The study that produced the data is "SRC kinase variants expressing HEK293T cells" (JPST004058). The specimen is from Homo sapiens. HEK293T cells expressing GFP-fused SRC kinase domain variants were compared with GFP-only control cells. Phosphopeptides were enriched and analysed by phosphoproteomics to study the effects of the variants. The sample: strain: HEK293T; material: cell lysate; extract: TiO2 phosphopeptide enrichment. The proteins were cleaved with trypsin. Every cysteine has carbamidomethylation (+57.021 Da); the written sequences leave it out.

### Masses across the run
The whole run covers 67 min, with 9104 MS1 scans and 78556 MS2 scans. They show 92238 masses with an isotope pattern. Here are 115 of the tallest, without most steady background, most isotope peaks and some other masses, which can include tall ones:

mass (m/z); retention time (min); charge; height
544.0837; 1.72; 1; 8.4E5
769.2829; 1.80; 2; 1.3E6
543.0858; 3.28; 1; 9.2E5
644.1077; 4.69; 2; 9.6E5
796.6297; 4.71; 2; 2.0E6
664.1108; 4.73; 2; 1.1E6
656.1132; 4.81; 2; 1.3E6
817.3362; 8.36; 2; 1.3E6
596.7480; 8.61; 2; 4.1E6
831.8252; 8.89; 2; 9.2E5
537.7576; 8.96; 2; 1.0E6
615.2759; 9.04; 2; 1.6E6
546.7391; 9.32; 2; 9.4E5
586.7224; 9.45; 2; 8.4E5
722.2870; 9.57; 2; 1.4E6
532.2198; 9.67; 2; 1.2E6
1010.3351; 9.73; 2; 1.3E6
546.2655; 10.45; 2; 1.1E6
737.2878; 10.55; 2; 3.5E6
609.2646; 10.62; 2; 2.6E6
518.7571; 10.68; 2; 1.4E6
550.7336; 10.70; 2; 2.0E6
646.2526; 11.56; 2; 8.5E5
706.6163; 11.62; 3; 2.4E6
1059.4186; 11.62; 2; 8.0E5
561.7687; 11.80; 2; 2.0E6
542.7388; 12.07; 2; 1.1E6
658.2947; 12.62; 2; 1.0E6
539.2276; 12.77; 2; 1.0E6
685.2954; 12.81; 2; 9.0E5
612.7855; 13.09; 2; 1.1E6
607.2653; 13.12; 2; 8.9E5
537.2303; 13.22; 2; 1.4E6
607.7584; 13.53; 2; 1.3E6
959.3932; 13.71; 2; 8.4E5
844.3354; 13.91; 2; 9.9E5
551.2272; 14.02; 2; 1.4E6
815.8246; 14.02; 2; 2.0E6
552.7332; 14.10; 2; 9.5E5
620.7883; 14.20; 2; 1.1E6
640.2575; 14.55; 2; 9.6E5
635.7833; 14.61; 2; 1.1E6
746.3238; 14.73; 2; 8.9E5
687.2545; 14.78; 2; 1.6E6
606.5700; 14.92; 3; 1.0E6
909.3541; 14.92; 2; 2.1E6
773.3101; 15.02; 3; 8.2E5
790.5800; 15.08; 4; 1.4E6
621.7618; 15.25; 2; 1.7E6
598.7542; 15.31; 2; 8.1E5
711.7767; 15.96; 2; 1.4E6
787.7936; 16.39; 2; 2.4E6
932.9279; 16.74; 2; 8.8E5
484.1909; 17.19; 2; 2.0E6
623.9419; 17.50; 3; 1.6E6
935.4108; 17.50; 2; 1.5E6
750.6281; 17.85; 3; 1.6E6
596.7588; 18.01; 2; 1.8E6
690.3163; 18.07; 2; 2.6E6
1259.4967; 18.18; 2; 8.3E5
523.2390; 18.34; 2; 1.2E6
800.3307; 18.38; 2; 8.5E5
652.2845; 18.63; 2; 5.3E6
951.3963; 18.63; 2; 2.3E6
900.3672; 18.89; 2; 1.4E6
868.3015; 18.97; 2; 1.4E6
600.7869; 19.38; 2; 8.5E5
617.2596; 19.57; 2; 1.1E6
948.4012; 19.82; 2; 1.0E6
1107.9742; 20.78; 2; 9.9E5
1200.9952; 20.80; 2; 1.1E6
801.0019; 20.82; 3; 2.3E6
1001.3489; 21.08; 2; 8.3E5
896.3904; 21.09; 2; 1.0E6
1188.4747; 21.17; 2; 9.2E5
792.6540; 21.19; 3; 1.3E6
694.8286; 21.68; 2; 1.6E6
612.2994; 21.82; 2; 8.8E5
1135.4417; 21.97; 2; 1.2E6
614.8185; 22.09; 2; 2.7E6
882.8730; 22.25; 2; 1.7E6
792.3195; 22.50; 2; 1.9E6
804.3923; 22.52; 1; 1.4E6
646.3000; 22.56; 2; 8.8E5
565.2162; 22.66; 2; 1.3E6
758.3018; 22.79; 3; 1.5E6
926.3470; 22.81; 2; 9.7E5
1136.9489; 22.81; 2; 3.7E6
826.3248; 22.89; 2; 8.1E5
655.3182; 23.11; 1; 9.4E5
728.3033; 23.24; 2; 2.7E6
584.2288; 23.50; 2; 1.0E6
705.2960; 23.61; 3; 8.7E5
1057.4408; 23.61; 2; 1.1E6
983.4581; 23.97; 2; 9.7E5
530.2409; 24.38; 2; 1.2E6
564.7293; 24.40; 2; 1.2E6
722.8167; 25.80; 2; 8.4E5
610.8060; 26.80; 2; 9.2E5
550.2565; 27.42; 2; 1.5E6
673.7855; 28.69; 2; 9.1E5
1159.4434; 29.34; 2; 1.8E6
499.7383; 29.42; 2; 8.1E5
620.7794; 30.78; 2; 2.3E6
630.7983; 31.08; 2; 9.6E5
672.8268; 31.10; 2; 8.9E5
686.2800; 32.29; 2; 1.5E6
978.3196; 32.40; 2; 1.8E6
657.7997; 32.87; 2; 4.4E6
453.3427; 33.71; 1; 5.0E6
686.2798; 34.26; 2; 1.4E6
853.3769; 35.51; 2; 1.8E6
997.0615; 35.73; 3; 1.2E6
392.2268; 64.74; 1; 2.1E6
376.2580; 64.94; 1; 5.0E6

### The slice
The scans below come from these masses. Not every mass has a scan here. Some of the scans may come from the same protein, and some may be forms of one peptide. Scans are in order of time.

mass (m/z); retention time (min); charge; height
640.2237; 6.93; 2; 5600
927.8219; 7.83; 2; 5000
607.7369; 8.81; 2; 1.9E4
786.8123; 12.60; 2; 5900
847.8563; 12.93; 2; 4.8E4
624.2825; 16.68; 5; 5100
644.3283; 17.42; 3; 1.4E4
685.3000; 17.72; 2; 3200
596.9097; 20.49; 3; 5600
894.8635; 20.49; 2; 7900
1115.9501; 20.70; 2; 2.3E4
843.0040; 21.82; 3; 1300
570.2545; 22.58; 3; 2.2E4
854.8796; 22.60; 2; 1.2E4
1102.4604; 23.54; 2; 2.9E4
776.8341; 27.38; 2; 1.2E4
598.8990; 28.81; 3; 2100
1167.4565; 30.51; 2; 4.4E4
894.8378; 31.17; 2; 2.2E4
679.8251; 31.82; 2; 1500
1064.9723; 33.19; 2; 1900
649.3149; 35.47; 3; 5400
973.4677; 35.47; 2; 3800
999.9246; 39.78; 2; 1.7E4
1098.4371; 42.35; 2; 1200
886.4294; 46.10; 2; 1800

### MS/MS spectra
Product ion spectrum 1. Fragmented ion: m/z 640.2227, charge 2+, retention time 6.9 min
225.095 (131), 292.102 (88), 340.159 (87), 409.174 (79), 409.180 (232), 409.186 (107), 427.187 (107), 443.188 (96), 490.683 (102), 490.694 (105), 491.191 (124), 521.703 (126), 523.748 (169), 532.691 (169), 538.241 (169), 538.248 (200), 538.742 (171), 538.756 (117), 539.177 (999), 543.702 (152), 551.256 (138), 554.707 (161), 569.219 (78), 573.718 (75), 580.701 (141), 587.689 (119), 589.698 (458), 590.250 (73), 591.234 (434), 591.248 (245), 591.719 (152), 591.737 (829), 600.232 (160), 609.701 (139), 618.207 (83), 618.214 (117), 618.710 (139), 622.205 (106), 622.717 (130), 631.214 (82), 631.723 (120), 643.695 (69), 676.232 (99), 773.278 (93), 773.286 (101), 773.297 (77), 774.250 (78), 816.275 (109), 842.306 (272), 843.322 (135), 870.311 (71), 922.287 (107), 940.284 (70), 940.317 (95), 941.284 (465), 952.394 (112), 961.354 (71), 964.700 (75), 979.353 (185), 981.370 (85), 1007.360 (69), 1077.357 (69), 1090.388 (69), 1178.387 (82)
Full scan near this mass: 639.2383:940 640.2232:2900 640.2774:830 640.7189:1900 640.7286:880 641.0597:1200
Rank 1: TTHS(ph)PY(ph)EER
Est. probability: 0.99
Ions assigned:
mz,ion
340.16,b3
409.18,b4-98
539.18,y7^2
589.70,y8^2
591.23,parent-98^2
631.21,parent-18^2
676.23,y4
773.29,y5
842.31,y6-98
940.28,y6
1178.39,y8

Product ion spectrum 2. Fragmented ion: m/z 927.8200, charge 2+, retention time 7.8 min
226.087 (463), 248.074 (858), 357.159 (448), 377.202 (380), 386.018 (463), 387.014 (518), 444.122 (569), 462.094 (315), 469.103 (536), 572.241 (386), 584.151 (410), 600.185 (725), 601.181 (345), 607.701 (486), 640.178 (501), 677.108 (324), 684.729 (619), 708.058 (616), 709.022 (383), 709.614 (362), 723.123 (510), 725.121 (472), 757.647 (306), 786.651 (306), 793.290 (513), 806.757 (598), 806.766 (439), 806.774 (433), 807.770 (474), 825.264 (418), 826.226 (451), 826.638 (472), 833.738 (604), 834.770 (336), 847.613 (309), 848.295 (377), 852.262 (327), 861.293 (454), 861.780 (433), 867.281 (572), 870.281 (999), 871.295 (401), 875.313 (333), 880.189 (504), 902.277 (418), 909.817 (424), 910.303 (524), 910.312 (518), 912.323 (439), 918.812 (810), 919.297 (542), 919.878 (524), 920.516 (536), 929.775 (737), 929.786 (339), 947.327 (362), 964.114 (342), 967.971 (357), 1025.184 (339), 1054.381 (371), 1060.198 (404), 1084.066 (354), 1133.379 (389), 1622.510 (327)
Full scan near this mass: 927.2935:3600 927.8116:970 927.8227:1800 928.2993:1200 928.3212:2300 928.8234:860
Rank 1: NQGGY(ph)GGSSSSSSY(ph)GSGR
Est. probability: 0.45
Lower-ranked matches: NQGGY(ph)GGSSSSSSYGS(ph)GR 0.05
Ions assigned under the best match:
mz,ion
600.19,b5
640.18,b6-17
793.29,y7
806.77,y16^2
861.78,y17-18^2
870.28,b9-18
918.81,parent-18^2
919.30,parent-17^2
1054.38,y10

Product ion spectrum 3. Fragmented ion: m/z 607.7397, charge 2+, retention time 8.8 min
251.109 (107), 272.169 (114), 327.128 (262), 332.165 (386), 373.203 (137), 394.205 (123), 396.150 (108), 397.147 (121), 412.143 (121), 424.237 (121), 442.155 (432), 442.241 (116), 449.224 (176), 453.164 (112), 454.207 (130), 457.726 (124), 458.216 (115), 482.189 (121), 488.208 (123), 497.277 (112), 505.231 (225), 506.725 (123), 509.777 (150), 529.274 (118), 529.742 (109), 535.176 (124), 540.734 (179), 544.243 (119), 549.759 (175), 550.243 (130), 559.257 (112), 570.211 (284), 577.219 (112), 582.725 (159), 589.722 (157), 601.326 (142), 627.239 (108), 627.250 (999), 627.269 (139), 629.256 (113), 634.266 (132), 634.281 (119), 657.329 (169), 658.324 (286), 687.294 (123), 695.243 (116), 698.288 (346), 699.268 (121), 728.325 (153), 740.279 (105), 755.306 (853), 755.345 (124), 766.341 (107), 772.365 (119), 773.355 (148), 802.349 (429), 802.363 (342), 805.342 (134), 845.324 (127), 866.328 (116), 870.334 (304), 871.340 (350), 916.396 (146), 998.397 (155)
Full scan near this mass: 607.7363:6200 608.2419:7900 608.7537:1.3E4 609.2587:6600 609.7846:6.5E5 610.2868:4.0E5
Rank 1: ESGADGASTS(ph)PR
Est. probability: 0.90
Lower-ranked matches: ESGADGAST(ph)SPR 0.05
Ions assigned under the best match:
mz,ion
272.17,y2
327.13,b4-18
442.16,b5-18
442.24,y4-98
529.27,y5-98
570.21,b7-18
627.25,y5
657.33,y7-98
698.29,y6
755.31,y7
772.37,y8-98
845.32,b10-98
870.33,y8
998.40,y10

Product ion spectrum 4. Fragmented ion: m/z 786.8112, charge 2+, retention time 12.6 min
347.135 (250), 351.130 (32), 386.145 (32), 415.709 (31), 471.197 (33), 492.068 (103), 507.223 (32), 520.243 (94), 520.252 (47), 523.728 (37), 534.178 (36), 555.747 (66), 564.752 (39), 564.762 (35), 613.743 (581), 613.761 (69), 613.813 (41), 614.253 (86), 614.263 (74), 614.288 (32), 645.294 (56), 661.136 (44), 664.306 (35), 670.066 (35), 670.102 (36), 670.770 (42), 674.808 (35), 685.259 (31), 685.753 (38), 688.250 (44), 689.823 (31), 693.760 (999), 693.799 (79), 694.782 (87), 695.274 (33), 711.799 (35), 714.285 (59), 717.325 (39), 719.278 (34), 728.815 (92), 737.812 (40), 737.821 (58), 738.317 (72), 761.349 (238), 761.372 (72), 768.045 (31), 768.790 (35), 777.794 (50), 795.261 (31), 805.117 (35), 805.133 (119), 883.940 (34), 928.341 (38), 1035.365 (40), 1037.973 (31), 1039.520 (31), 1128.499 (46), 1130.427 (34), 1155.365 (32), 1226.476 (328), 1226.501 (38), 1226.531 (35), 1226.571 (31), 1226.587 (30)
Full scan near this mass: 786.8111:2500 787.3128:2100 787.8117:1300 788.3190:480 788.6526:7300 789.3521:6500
Rank 1: SVCPGGSS(ph)PGSSSGGGR
Est. probability: 0.85
Lower-ranked matches: SVCPGGS(ph)SPGSSSGGGR 0.05
Ions assigned under the best match:
mz,ion
347.14,b3
520.25,y6
564.75,y14-98^2
613.74,y14^2
664.31,y8
685.26,y15-17^2
693.76,y15^2
714.29,b8-98
737.82,parent-98^2
738.32,parent-98^2 iso1
761.35,y9
777.79,parent-18^2
928.34,y10
1035.37,b11-18
1128.50,y14-98
1226.48,y14

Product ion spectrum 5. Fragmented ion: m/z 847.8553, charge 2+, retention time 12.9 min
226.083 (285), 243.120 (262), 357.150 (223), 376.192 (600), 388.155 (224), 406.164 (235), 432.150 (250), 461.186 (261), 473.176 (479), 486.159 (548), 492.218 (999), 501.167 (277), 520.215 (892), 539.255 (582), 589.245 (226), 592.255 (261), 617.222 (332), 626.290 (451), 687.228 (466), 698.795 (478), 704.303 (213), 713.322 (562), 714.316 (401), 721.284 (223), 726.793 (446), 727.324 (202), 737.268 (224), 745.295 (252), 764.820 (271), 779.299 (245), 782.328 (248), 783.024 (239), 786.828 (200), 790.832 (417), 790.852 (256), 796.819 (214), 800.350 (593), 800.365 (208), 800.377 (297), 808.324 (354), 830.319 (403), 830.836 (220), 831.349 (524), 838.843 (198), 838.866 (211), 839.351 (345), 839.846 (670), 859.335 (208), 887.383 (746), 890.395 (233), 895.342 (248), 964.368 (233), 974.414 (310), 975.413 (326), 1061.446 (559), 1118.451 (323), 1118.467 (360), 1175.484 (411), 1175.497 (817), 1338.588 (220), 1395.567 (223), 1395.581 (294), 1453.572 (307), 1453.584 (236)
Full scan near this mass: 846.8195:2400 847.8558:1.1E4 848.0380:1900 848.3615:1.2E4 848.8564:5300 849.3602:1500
Rank 1: NQGGYGGSSSSSSYGSGR
Est. probability: 0.99
Ions assigned:
mz,ion
226.08,b2-17
357.15,b4
376.19,y4
492.22,a5
520.22,b5
539.26,y5
617.22,b7-17
626.29,y6
713.32,y7
721.28,b8
726.79,y16^2
782.33,y8-18
790.83,y17^2
800.35,y8
808.32,b9
838.84,parent-18^2
839.35,parent-17^2
839.85,parent-17^2 iso1
887.38,y9
895.34,b10
964.37,b11-18
974.41,y10
975.41,y10 iso1
1061.45,y11
1118.47,y12
1175.50,y13
1395.58,y15

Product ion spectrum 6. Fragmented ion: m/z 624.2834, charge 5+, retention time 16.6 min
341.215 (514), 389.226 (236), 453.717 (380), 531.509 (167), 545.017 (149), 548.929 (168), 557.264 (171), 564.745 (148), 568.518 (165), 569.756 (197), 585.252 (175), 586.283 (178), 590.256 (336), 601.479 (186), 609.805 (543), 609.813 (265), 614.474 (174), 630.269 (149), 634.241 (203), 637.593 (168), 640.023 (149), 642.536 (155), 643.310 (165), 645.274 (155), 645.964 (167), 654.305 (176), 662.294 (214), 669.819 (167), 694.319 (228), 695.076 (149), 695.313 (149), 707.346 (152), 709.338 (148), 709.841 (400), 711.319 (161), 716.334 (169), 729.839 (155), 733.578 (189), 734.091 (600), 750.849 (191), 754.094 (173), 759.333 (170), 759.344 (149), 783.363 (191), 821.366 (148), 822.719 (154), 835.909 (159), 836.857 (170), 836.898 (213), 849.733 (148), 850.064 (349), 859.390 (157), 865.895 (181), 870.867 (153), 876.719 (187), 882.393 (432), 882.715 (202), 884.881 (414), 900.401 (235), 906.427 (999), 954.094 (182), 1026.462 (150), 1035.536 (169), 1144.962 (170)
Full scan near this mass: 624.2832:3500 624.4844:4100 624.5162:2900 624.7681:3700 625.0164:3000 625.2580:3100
Rank 1: DAASKPSGEGSFSKPGDGGS(ph)PSKPSDHEPPK
Est. probability: 0.50
Ions assigned:
mz,ion
341.22,y3
453.72,y8^2
590.26,y17^3
609.81,y11^2
882.39,y26^3
884.88,y17^2
900.40,b10
906.43,y8
954.09,y28^3

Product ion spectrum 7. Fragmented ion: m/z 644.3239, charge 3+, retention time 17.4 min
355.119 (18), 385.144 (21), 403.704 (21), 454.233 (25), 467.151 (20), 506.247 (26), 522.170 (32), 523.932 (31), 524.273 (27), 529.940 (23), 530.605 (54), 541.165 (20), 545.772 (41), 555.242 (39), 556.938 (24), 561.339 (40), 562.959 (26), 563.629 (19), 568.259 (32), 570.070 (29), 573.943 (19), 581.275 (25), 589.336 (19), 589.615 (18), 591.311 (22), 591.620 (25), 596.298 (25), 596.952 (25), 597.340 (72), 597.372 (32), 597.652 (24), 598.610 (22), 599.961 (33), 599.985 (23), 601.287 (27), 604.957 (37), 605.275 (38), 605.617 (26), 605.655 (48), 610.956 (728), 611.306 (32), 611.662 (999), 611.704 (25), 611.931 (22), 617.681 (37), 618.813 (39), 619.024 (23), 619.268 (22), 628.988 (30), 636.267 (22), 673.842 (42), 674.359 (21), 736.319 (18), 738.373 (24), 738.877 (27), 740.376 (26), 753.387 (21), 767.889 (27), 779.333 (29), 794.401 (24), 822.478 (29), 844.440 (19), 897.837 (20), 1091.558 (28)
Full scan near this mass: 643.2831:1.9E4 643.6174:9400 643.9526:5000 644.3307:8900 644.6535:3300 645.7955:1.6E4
Rank 1: AVS(ph)REDSQRPGAHLTVK
Est. probability: 0.90
Ions assigned:
mz,ion
506.25,b9-98^2
555.24,b9^2
597.34,y11^2
597.37,y5
611.66,parent-98^3
618.81,b12-98^2
736.32,b13^2
794.40,b15-98^2
822.48,y8

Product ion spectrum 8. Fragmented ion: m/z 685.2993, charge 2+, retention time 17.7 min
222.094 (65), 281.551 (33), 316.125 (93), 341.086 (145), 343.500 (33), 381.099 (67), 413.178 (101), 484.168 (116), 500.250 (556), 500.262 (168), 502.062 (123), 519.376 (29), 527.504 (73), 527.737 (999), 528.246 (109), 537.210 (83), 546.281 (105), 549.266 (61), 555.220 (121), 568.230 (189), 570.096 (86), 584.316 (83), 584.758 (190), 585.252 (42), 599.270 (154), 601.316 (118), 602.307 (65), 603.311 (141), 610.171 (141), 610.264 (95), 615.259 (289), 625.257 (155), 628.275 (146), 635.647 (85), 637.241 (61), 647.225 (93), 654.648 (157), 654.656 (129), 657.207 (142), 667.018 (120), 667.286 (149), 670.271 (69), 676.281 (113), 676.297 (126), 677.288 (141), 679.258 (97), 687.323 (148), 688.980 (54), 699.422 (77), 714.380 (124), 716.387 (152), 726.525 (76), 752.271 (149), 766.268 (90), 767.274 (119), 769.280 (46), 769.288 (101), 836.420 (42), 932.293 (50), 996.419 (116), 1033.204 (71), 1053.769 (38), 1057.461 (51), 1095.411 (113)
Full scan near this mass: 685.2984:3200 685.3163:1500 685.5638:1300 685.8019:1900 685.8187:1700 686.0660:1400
Rank 1: NSNPY(ph)ITPNNR
Est. probability: 0.99
Ions assigned:
mz,ion
316.13,b3
413.18,b4
500.26,y4
527.74,y8^2
555.22,PY(ph)IT internal
584.76,y9^2
628.28,y10^2
676.30,parent-18^2
714.38,y6
752.27,b6-17
769.29,b6

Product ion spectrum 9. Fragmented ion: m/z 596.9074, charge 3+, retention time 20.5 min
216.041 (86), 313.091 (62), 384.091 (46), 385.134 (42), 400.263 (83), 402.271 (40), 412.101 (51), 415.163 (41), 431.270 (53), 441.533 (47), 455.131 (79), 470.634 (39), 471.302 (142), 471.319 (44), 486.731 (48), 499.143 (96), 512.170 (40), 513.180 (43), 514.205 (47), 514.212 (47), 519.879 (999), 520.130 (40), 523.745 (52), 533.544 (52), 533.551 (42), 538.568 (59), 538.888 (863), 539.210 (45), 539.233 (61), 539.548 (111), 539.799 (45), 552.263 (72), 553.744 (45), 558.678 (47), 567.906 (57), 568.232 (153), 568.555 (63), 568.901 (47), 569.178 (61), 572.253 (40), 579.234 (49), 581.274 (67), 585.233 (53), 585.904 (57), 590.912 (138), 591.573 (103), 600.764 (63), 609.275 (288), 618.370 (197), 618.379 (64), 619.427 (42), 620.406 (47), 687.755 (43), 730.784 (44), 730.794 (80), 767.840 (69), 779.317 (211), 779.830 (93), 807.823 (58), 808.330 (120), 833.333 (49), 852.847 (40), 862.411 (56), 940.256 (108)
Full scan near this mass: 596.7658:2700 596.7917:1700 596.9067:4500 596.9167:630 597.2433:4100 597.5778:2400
Rank 1: SSGPY(ph)GGGGQY(ph)FAKPR
Est. probability: 0.99
Ions assigned:
mz,ion
216.04,imm(Y(ph))
400.26,y3
455.13,GPY(ph)G internal
471.30,y4
519.88,y13^3
523.75,y8^2
538.89,y14^3
552.26,y9^2
569.18,PY(ph)GGGG internal
572.25,y10-17^2
590.91,parent-18^3
600.76,y11-17^2
609.28,y11^2
618.37,y5
730.79,y12^2
779.32,y13^2
807.82,y14^2

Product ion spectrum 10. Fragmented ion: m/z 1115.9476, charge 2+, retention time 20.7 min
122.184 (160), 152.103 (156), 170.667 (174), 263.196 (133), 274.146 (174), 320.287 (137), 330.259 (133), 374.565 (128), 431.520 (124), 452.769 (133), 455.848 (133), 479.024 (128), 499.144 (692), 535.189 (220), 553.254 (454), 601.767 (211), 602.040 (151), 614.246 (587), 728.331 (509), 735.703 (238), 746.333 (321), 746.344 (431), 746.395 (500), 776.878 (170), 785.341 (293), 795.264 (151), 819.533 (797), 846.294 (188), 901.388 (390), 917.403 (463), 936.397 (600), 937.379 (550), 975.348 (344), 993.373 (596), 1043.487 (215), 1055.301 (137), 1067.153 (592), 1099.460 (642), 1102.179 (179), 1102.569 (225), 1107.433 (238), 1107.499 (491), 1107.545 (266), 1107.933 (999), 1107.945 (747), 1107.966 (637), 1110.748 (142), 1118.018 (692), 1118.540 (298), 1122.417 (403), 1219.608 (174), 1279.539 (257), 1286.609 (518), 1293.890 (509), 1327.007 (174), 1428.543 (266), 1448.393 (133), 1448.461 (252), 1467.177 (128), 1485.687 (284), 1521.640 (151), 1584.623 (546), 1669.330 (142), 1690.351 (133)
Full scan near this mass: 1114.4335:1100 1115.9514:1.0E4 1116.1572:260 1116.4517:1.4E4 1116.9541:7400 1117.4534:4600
Rank 1: EVMESAVGNSSGSGQNEES(ph)PR
Est. probability: 0.80
Ions assigned:
mz,ion
614.25,y11^2
728.33,b7-18
746.34,b7
785.34,b8-18
917.40,b9
993.37,y19-17^2
1107.43,parent-17^2
1122.42,y10-18
1428.54,y13
1584.62,y15

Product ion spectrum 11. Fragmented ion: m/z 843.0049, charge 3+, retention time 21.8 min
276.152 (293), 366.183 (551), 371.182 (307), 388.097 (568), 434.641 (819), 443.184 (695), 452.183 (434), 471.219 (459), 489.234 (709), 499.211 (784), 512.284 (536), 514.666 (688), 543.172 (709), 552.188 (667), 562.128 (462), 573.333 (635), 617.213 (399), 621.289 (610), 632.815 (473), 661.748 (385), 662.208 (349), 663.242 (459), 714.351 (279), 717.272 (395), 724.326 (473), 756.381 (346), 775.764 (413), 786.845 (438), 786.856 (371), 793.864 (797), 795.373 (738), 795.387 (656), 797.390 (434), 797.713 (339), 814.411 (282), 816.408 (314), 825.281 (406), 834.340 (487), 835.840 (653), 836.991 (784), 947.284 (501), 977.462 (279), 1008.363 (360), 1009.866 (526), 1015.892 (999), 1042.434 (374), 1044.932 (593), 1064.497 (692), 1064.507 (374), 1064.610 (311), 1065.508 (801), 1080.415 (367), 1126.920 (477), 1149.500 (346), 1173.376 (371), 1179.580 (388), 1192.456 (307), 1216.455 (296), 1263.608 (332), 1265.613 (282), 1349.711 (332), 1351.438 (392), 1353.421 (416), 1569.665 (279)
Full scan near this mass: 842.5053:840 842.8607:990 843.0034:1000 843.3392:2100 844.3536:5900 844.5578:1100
Rank 1: PGSQEGCY(ph)SGCSLSYTNSHVEK
Est. probability: 0.70
Lower-ranked matches: PGSQEGCYS(ph)GCSLSYTNSHVEK 0.10; PGSQEGCYSGCS(ph)LSYTNSHVEK 0.05
Ions assigned under the best match:
mz,ion
276.15,y2
471.22,a5
489.23,y8^2
499.21,b5
512.28,y4
632.82,y11^2
797.39,y7-17
814.41,y7
836.99,parent-18^3
977.46,y8
1064.50,y9
1065.51,y9 iso1

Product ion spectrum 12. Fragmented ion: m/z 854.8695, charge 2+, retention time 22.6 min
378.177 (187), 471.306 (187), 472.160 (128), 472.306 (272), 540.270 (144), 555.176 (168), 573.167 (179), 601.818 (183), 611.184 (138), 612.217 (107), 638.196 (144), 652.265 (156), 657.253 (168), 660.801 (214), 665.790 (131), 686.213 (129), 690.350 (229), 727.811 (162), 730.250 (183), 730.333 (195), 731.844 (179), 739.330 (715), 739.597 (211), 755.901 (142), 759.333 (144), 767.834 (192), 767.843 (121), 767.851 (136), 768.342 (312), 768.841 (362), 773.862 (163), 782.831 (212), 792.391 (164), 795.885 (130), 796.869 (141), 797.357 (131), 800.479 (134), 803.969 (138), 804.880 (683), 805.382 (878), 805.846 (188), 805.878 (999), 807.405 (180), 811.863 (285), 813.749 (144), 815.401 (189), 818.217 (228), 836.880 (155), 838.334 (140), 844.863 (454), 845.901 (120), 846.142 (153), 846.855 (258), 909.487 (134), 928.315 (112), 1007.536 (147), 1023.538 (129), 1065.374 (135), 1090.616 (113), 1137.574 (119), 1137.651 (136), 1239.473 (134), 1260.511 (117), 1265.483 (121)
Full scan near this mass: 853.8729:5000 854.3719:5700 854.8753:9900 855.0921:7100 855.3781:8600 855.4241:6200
Against scan 9, this peptide measures about 79.98 Da lighter. The peaks in common include that scan's y4. Moved by the same mass, divided by the ion's charge: that scan's y13^2 to 739.33, y14^2 to 767.84.
Rank 1: SSGPY(ph)GGGGQYFAKPR
Est. probability: 0.90
Ions assigned:
mz,ion
471.31,y4
611.18,b6-18
686.21,b7
739.33,y13^2
759.33,y14-17^2
767.84,y14^2
805.88,parent-98^2
909.49,y7
928.32,b10
1023.54,y9
1137.57,y11

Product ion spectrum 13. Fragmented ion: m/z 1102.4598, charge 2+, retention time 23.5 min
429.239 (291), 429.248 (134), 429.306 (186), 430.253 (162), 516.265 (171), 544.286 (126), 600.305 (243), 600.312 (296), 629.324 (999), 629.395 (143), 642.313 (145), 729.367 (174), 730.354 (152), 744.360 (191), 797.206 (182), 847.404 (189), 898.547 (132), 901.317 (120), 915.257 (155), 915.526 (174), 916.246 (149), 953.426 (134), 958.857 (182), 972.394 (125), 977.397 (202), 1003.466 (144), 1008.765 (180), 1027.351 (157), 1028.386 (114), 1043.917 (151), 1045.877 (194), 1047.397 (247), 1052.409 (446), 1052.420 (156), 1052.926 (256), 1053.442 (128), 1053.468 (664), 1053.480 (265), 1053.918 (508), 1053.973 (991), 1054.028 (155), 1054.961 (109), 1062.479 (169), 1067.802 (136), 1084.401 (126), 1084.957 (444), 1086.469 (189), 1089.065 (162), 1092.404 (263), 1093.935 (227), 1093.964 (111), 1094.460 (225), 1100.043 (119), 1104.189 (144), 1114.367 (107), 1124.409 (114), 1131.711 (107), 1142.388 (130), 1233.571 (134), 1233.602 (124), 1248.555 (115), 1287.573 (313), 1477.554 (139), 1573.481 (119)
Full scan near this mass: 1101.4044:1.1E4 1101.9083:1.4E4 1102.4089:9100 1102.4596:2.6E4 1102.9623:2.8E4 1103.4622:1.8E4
Rank 1: LSSEVSGSGS(ph)GNFGEEGNPQGK
Est. probability: 0.40
Lower-ranked matches: LSSEVS(ph)GSGSGNFGEEGNPQGK 0.30; LSSEVSGS(ph)GSGNFGEEGNPQGK 0.20
Ions assigned under the best match:
mz,ion
429.25,y4
516.27,b5
600.31,y6
642.31,b7-18
953.43,y20-98^2
1028.39,b11
1053.47,parent-98^2
1053.97,parent-98^2 iso1
1062.48,y10
1093.94,parent-17^2
1124.41,b12-18
1233.57,y12
1248.56,b14-98

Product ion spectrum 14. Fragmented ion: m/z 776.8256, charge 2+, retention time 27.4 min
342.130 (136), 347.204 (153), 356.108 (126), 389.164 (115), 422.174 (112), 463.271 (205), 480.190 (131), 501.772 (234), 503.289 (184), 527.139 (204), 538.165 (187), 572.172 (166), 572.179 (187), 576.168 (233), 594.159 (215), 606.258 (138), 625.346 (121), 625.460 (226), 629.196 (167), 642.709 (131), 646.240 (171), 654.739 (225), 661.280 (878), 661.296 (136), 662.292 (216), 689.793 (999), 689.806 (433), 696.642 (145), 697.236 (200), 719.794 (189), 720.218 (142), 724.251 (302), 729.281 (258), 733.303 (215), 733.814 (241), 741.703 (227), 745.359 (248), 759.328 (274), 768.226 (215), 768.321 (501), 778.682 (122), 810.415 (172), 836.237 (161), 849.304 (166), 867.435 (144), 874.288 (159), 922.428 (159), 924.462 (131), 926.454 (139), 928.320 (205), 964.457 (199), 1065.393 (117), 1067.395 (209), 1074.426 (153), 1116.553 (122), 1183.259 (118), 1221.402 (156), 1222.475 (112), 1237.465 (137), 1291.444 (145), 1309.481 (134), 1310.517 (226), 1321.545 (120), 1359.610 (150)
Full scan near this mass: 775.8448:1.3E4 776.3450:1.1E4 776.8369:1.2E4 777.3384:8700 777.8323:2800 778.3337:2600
Relative to scan 12, the neutral mass is about 156.09 Da lighter. Recurring here: scan 12's b10. Moved by the same mass, divided by the ion's charge: that scan's y9 to 867.44 (y8 here), y13^2 to 661.28 (y12^2 here), y14^2 to 689.79 (y13^2 here).
Rank 1: SSGPY(ph)GGGGQYFAKP
Est. probability: 0.99
Ions assigned:
mz,ion
572.17,b5
625.35,y5
629.20,b6
661.28,y12^2
689.79,y13^2
733.30,y14^2
768.32,parent-17^2
810.42,y7
867.44,y8
924.46,y9
928.32,b10
964.46,y10-17
1221.40,b12-17
1309.48,b13
1321.55,y12

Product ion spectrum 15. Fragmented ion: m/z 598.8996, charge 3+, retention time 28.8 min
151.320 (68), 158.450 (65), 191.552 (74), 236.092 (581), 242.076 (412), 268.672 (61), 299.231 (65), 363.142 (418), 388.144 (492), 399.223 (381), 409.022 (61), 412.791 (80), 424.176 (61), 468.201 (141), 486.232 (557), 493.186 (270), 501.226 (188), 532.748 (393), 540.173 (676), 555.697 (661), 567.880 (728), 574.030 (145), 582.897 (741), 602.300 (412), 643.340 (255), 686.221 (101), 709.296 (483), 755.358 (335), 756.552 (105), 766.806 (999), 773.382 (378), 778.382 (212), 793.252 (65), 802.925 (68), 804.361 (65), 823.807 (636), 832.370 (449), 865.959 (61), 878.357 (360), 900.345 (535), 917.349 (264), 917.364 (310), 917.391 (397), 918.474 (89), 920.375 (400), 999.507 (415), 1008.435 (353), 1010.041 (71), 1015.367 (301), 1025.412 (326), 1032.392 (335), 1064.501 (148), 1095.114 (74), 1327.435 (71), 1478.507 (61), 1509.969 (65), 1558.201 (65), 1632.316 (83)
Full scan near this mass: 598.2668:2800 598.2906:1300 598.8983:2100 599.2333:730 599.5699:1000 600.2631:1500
Rank 1: MMDSGQIDFY(ph)QHDK
Est. probability: 0.90
Ions assigned:
mz,ion
709.30,y11^2
766.81,y12^2
823.81,y13-17^2
900.35,y6-17
917.35,y6
1015.37,y7-17
1025.41,b9
1032.39,y7

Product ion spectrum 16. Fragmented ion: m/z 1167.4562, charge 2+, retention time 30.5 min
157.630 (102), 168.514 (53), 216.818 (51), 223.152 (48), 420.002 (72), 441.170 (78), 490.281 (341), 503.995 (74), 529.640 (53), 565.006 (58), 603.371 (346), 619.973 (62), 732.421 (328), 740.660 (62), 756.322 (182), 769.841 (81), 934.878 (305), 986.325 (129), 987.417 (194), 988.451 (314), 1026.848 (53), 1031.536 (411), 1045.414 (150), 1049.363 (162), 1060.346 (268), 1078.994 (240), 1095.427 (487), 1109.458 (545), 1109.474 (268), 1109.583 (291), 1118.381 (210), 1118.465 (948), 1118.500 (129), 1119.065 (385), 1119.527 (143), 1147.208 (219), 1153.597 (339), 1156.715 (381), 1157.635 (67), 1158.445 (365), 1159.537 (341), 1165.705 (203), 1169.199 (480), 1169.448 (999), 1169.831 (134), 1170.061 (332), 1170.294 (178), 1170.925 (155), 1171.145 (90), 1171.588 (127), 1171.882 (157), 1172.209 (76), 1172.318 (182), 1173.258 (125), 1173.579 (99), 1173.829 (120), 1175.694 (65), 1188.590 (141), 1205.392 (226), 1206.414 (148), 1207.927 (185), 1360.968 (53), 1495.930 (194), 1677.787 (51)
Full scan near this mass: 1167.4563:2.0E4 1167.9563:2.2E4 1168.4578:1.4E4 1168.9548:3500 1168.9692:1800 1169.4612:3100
Rank 1: DTY(ph)SDRSGSSS(ph)PDSEITELK
Est. probability: 0.35
Lower-ranked matches: DTY(ph)SDRSGSS(ph)SPDSEITELK 0.15; DT(ph)YSDRSGSSS(ph)PDSEITELK 0.10; DTYS(ph)DRSGSSS(ph)PDSEITELK 0.10
Ions assigned under the best match:
mz,ion
490.28,y4
603.37,y5
732.42,y6
1031.54,y9
1045.41,b19-98^2
1049.36,b9
1118.38,b10-18
1118.47,parent-98^2
1158.45,parent-18^2
1205.39,b11-98

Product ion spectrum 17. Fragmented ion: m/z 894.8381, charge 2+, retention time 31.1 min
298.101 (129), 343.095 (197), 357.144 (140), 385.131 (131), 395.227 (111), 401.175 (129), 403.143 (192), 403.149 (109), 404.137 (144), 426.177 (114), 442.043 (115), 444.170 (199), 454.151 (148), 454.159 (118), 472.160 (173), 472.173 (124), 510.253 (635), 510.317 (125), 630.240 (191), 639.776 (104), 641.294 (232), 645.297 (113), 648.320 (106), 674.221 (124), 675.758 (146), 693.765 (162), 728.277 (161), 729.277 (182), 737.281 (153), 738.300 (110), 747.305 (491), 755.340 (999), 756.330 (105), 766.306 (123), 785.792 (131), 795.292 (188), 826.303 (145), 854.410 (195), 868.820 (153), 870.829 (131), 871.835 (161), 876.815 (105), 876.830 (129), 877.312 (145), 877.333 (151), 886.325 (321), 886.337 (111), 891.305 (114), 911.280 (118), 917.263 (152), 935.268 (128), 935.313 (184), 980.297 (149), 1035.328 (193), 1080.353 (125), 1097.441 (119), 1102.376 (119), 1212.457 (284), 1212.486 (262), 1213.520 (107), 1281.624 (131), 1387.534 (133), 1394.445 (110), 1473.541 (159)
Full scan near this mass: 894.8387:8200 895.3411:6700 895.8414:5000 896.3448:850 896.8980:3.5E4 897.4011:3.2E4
Rank 1: EADSSSDY(ph)VNMDFTK
Est. probability: 0.99
Ions assigned:
mz,ion
298.10,b3-18
385.13,b4-18
395.23,y3
403.14,b4
472.17,b5-18
510.25,y4
641.29,y5
674.22,b7-18
693.77,y11^2
728.28,y12-18^2
737.28,y12^2
738.30,y6-17
755.34,y6
785.79,y13-18^2
854.41,y7
886.33,parent-17^2
917.26,b8-18
935.27,b8
1097.44,y8
1212.46,y9
1394.45,b12
1473.54,y12

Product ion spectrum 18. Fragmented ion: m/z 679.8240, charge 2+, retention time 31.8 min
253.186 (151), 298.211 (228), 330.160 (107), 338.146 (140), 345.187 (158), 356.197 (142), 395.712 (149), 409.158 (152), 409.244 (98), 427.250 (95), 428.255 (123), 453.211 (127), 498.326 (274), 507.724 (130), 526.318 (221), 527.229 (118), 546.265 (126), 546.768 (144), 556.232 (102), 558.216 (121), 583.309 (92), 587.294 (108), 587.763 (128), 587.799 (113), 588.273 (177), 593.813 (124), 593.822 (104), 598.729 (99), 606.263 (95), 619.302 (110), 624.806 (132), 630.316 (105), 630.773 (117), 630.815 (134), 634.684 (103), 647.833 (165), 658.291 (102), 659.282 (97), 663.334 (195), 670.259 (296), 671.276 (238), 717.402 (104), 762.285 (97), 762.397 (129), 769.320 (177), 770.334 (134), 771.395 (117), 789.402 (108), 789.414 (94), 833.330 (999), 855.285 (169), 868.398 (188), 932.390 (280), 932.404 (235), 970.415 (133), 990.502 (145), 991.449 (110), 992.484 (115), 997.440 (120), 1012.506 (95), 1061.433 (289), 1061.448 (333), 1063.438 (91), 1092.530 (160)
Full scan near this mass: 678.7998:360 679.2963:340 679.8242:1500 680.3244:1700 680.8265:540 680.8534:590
Rank 1: IALYET(ph)PTGWK
Est. probability: 0.45
Lower-ranked matches: IALY(ph)ETPTGWK 0.35; IALYETPT(ph)GWK 0.10
Ions assigned under the best match:
mz,ion
298.21,b3
587.76,y9^2
769.32,y6
868.40,b7
1061.43,y8

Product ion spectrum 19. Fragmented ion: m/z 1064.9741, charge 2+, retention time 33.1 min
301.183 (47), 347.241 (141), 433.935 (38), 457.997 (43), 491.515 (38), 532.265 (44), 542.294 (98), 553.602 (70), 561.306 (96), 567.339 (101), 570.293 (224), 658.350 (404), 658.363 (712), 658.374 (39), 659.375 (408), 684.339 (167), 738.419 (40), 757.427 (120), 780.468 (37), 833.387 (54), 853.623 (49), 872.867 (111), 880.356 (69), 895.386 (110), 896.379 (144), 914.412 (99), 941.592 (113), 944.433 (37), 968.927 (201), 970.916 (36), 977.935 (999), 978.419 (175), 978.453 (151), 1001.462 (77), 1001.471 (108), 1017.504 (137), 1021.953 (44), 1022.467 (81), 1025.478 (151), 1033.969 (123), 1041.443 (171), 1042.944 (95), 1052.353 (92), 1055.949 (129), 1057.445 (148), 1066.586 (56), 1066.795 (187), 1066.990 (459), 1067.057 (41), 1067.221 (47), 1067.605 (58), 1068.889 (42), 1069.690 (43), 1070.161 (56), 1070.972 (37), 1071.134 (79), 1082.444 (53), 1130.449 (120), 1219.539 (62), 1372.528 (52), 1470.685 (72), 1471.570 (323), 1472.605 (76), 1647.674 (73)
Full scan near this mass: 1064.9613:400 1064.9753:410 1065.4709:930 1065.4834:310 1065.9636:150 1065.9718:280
Rank 1: SSPLGQNDNS(ph)EYVPM(ox)LPGK
Est. probability: 0.65
Lower-ranked matches: SSPLGQNDNSEY(ph)VPM(ox)LPGK 0.20
Ions assigned under the best match:
mz,ion
301.18,y3
542.29,a6
561.31,y5
570.29,b6
658.36,y6
684.34,b7
757.43,y7
872.87,y15^2
895.39,b9-18
896.38,b9-17
968.93,y17-18^2
977.94,y17^2
1055.95,parent-18^2
1372.53,b12
1471.57,b13

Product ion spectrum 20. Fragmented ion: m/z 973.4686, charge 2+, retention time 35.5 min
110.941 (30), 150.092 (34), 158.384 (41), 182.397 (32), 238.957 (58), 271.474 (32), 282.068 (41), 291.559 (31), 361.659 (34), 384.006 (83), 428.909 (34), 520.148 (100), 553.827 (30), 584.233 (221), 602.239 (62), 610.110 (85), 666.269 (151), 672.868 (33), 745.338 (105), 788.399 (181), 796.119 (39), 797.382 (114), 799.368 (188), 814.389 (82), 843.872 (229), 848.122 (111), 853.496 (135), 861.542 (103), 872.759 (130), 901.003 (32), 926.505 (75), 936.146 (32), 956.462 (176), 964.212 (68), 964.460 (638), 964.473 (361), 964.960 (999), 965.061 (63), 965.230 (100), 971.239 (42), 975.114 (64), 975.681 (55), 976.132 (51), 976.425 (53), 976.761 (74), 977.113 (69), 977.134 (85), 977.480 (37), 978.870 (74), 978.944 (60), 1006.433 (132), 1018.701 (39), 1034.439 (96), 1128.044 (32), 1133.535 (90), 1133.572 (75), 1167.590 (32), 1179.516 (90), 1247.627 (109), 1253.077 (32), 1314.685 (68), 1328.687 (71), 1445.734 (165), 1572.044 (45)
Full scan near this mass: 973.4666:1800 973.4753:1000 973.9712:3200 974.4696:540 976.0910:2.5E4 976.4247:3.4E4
Rank 1: EDQQTVLKPQFY(ph)EIK
Est. probability: 0.90
Ions assigned:
mz,ion
520.15,FY(ph)E internal
584.23,b5-18
602.24,b5
814.39,b7
843.87,b13^2
964.46,parent-18^2
964.96,parent-17^2
1167.59,b10
1445.73,y11

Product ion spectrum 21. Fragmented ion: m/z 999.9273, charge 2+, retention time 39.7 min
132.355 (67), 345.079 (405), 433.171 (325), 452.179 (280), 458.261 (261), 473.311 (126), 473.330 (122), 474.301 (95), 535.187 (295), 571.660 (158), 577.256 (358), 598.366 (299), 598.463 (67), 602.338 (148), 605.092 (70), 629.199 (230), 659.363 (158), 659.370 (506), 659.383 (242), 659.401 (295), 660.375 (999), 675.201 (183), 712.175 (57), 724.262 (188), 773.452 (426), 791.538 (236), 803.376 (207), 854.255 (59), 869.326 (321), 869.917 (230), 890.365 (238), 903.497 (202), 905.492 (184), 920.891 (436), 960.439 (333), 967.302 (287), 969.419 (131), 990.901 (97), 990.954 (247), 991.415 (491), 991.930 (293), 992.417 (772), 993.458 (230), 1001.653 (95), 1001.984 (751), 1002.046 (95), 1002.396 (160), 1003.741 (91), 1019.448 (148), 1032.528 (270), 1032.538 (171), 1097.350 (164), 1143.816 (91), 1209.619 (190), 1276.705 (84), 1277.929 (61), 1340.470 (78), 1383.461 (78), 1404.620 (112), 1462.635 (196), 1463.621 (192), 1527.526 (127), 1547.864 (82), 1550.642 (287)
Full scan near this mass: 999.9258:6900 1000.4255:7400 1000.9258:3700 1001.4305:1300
Rank 1: TGYESGEY(ph)EMLGEGLGVK
Est. probability: 0.45
Lower-ranked matches: TGYES(ph)GEYEMLGEGLGVK 0.25; T(ph)GYESGEYEMLGEGLGVK 0.10; TGY(ph)ESGEYEMLGEGLGVK 0.10
Ions assigned under the best match:
mz,ion
433.17,b4-18
473.31,y5
659.37,y7
903.50,y9
920.89,y16^2
967.30,b8
990.90,parent-18^2
991.42,parent-17^2
1032.54,y10
1340.47,b11
1404.62,y12

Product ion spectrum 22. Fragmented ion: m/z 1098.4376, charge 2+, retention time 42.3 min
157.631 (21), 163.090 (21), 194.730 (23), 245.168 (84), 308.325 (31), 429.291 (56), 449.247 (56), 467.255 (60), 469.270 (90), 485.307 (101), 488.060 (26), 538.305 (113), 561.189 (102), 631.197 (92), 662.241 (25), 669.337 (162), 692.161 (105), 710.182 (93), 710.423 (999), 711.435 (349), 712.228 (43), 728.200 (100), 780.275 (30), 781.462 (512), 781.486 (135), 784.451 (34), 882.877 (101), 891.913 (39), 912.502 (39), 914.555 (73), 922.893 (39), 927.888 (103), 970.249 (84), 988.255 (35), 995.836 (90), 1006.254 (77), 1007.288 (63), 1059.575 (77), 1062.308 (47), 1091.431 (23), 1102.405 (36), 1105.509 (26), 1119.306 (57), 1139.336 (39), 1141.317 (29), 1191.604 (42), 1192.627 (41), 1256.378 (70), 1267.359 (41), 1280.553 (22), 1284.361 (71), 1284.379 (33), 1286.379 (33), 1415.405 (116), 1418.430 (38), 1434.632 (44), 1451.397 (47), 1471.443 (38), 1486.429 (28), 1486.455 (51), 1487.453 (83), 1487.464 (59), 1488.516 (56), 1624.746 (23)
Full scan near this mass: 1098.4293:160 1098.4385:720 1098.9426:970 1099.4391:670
Rank 1: DNDSESDY(ph)MFMAPGAGAIPK
Est. probability: 0.90
Ions assigned:
mz,ion
485.31,y5
561.19,b5
631.20,b6-17
710.42,y8
781.46,y9
882.88,y16^2
912.50,y10
988.26,b8-18
1006.25,b8
1059.58,y11
1119.31,b9-18
1267.36,b10-17
1284.38,b10
1415.41,b11
1486.46,b12
1487.45,b12 iso1
1487.46,b12 iso1

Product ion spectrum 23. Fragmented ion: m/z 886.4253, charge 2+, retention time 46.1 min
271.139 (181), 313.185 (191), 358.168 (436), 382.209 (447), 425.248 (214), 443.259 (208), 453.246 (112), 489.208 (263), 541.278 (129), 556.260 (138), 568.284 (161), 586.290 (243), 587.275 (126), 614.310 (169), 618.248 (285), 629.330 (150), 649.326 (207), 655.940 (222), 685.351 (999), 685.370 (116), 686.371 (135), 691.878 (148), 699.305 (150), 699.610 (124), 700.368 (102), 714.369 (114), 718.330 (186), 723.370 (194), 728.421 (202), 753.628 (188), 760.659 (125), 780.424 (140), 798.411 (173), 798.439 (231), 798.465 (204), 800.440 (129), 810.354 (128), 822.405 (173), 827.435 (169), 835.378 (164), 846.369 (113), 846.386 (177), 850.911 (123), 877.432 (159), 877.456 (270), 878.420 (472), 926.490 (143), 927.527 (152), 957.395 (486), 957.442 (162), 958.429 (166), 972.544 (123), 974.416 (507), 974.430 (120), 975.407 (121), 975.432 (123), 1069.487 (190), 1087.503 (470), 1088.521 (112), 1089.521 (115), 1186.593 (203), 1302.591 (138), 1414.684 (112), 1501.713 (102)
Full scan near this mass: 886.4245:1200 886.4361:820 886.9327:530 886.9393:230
Rank 1: AGAASLDVIQEVEY(ph)VK
Est. probability: 0.99
Ions assigned:
mz,ion
271.14,b4
358.17,b5
453.25,b6-18
489.21,y3
586.29,b7
618.25,y4
685.35,b8
699.31,y5-18
780.42,b9-18
798.44,b9
822.41,y14^2
846.37,y6
850.91,y15^2
877.43,parent-18^2
926.49,b10
957.40,y7-17
974.43,y7
975.43,y7 iso1
1069.49,y8-18
1087.50,y8
1186.59,y9
1414.68,y11
1501.71,y12

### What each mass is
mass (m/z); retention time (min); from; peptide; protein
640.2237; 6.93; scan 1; TTHS(ph)PY(ph)EER; RBM15B
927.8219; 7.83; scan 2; NQGGY(ph)GGSSSSSSY(ph)GSGR (only a guess); HNRNPA1 (or a close relative), if the peptide is right
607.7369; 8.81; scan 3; ESGADGASTS(ph)PR (site uncertain); TADA3
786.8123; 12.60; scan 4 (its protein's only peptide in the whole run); SVCPGGSS(ph)PGSSSGGGR (site uncertain); SOWAHC (rests on one peptide)
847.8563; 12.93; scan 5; NQGGYGGSSSSSSYGSGR; HNRNPA1 (or a close relative)
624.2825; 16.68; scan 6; DAASKPSGEGSFSKPGDGGS(ph)PSKPSDHEPPK (uncertain); IRS4, if the peptide is right
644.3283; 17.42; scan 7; AVS(ph)REDSQRPGAHLTVK; HNRNPA1 (or a close relative)
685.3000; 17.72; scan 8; NSNPY(ph)ITPNNR; TSHZ3
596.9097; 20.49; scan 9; SSGPY(ph)GGGGQY(ph)FAKPR; HNRNPA1
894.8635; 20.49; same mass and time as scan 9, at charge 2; SSGPY(ph)GGGGQY(ph)FAKPR; HNRNPA1
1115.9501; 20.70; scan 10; EVMESAVGNSSGSGQNEES(ph)PR (uncertain); FBXO28, if the peptide is right
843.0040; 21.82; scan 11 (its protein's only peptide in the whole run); PGSQEGCY(ph)SGCSLSYTNSHVEK (site uncertain); SSX2IP (rests on one peptide)
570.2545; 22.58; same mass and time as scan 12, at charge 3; SSGPY(ph)GGGGQYFAKPR; HNRNPA1
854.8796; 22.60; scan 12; SSGPY(ph)GGGGQYFAKPR; HNRNPA1
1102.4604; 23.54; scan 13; LSSEVSGSGS(ph)GNFGEEGNPQGK (site uncertain); IRS4
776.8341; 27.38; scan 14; SSGPY(ph)GGGGQYFAKP; HNRNPA1 (or a close relative)
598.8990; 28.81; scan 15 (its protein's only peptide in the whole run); MMDSGQIDFY(ph)QHDK; GMEB1 (rests on one peptide)
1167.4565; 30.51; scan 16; DTY(ph)SDRSGSSS(ph)PDSEITELK (only a guess); CTPS1, if the peptide is right
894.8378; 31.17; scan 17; EADSSSDY(ph)VNMDFTK; IRS4
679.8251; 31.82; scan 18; IALYET(ph)PTGWK (site uncertain); PGM1
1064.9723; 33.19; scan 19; SSPLGQNDNS(ph)EYVPM(ox)LPGK (site uncertain); IRS4
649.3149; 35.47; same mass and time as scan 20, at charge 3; EDQQTVLKPQFY(ph)EIK; NOL10
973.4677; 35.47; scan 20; EDQQTVLKPQFY(ph)EIK; NOL10
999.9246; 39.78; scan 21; TGYESGEY(ph)EMLGEGLGVK (site uncertain); DCTN2
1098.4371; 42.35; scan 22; DNDSESDY(ph)MFMAPGAGAIPK; IRS4
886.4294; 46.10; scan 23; AGAASLDVIQEVEY(ph)VK; DDX41

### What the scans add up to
- Scans 5, 7, 9, 12 and 14: 4 peptides of Heterogeneous nuclear ribonucleoprotein A1 (HNRNPA1, P09651). These scans cover residues 89-105 and 337-370 of its 372 residues. 3 of the peptides could also come from a close relative. Scan 2 may belong here too.
- Scans 13, 17, 19 and 22: 4 peptides of Insulin receptor substrate 4 (IRS4, O14654). These scans cover residues 456-477, 772-791, 817-835 and 914-928 of its 1257 residues. Scan 6 may belong here too.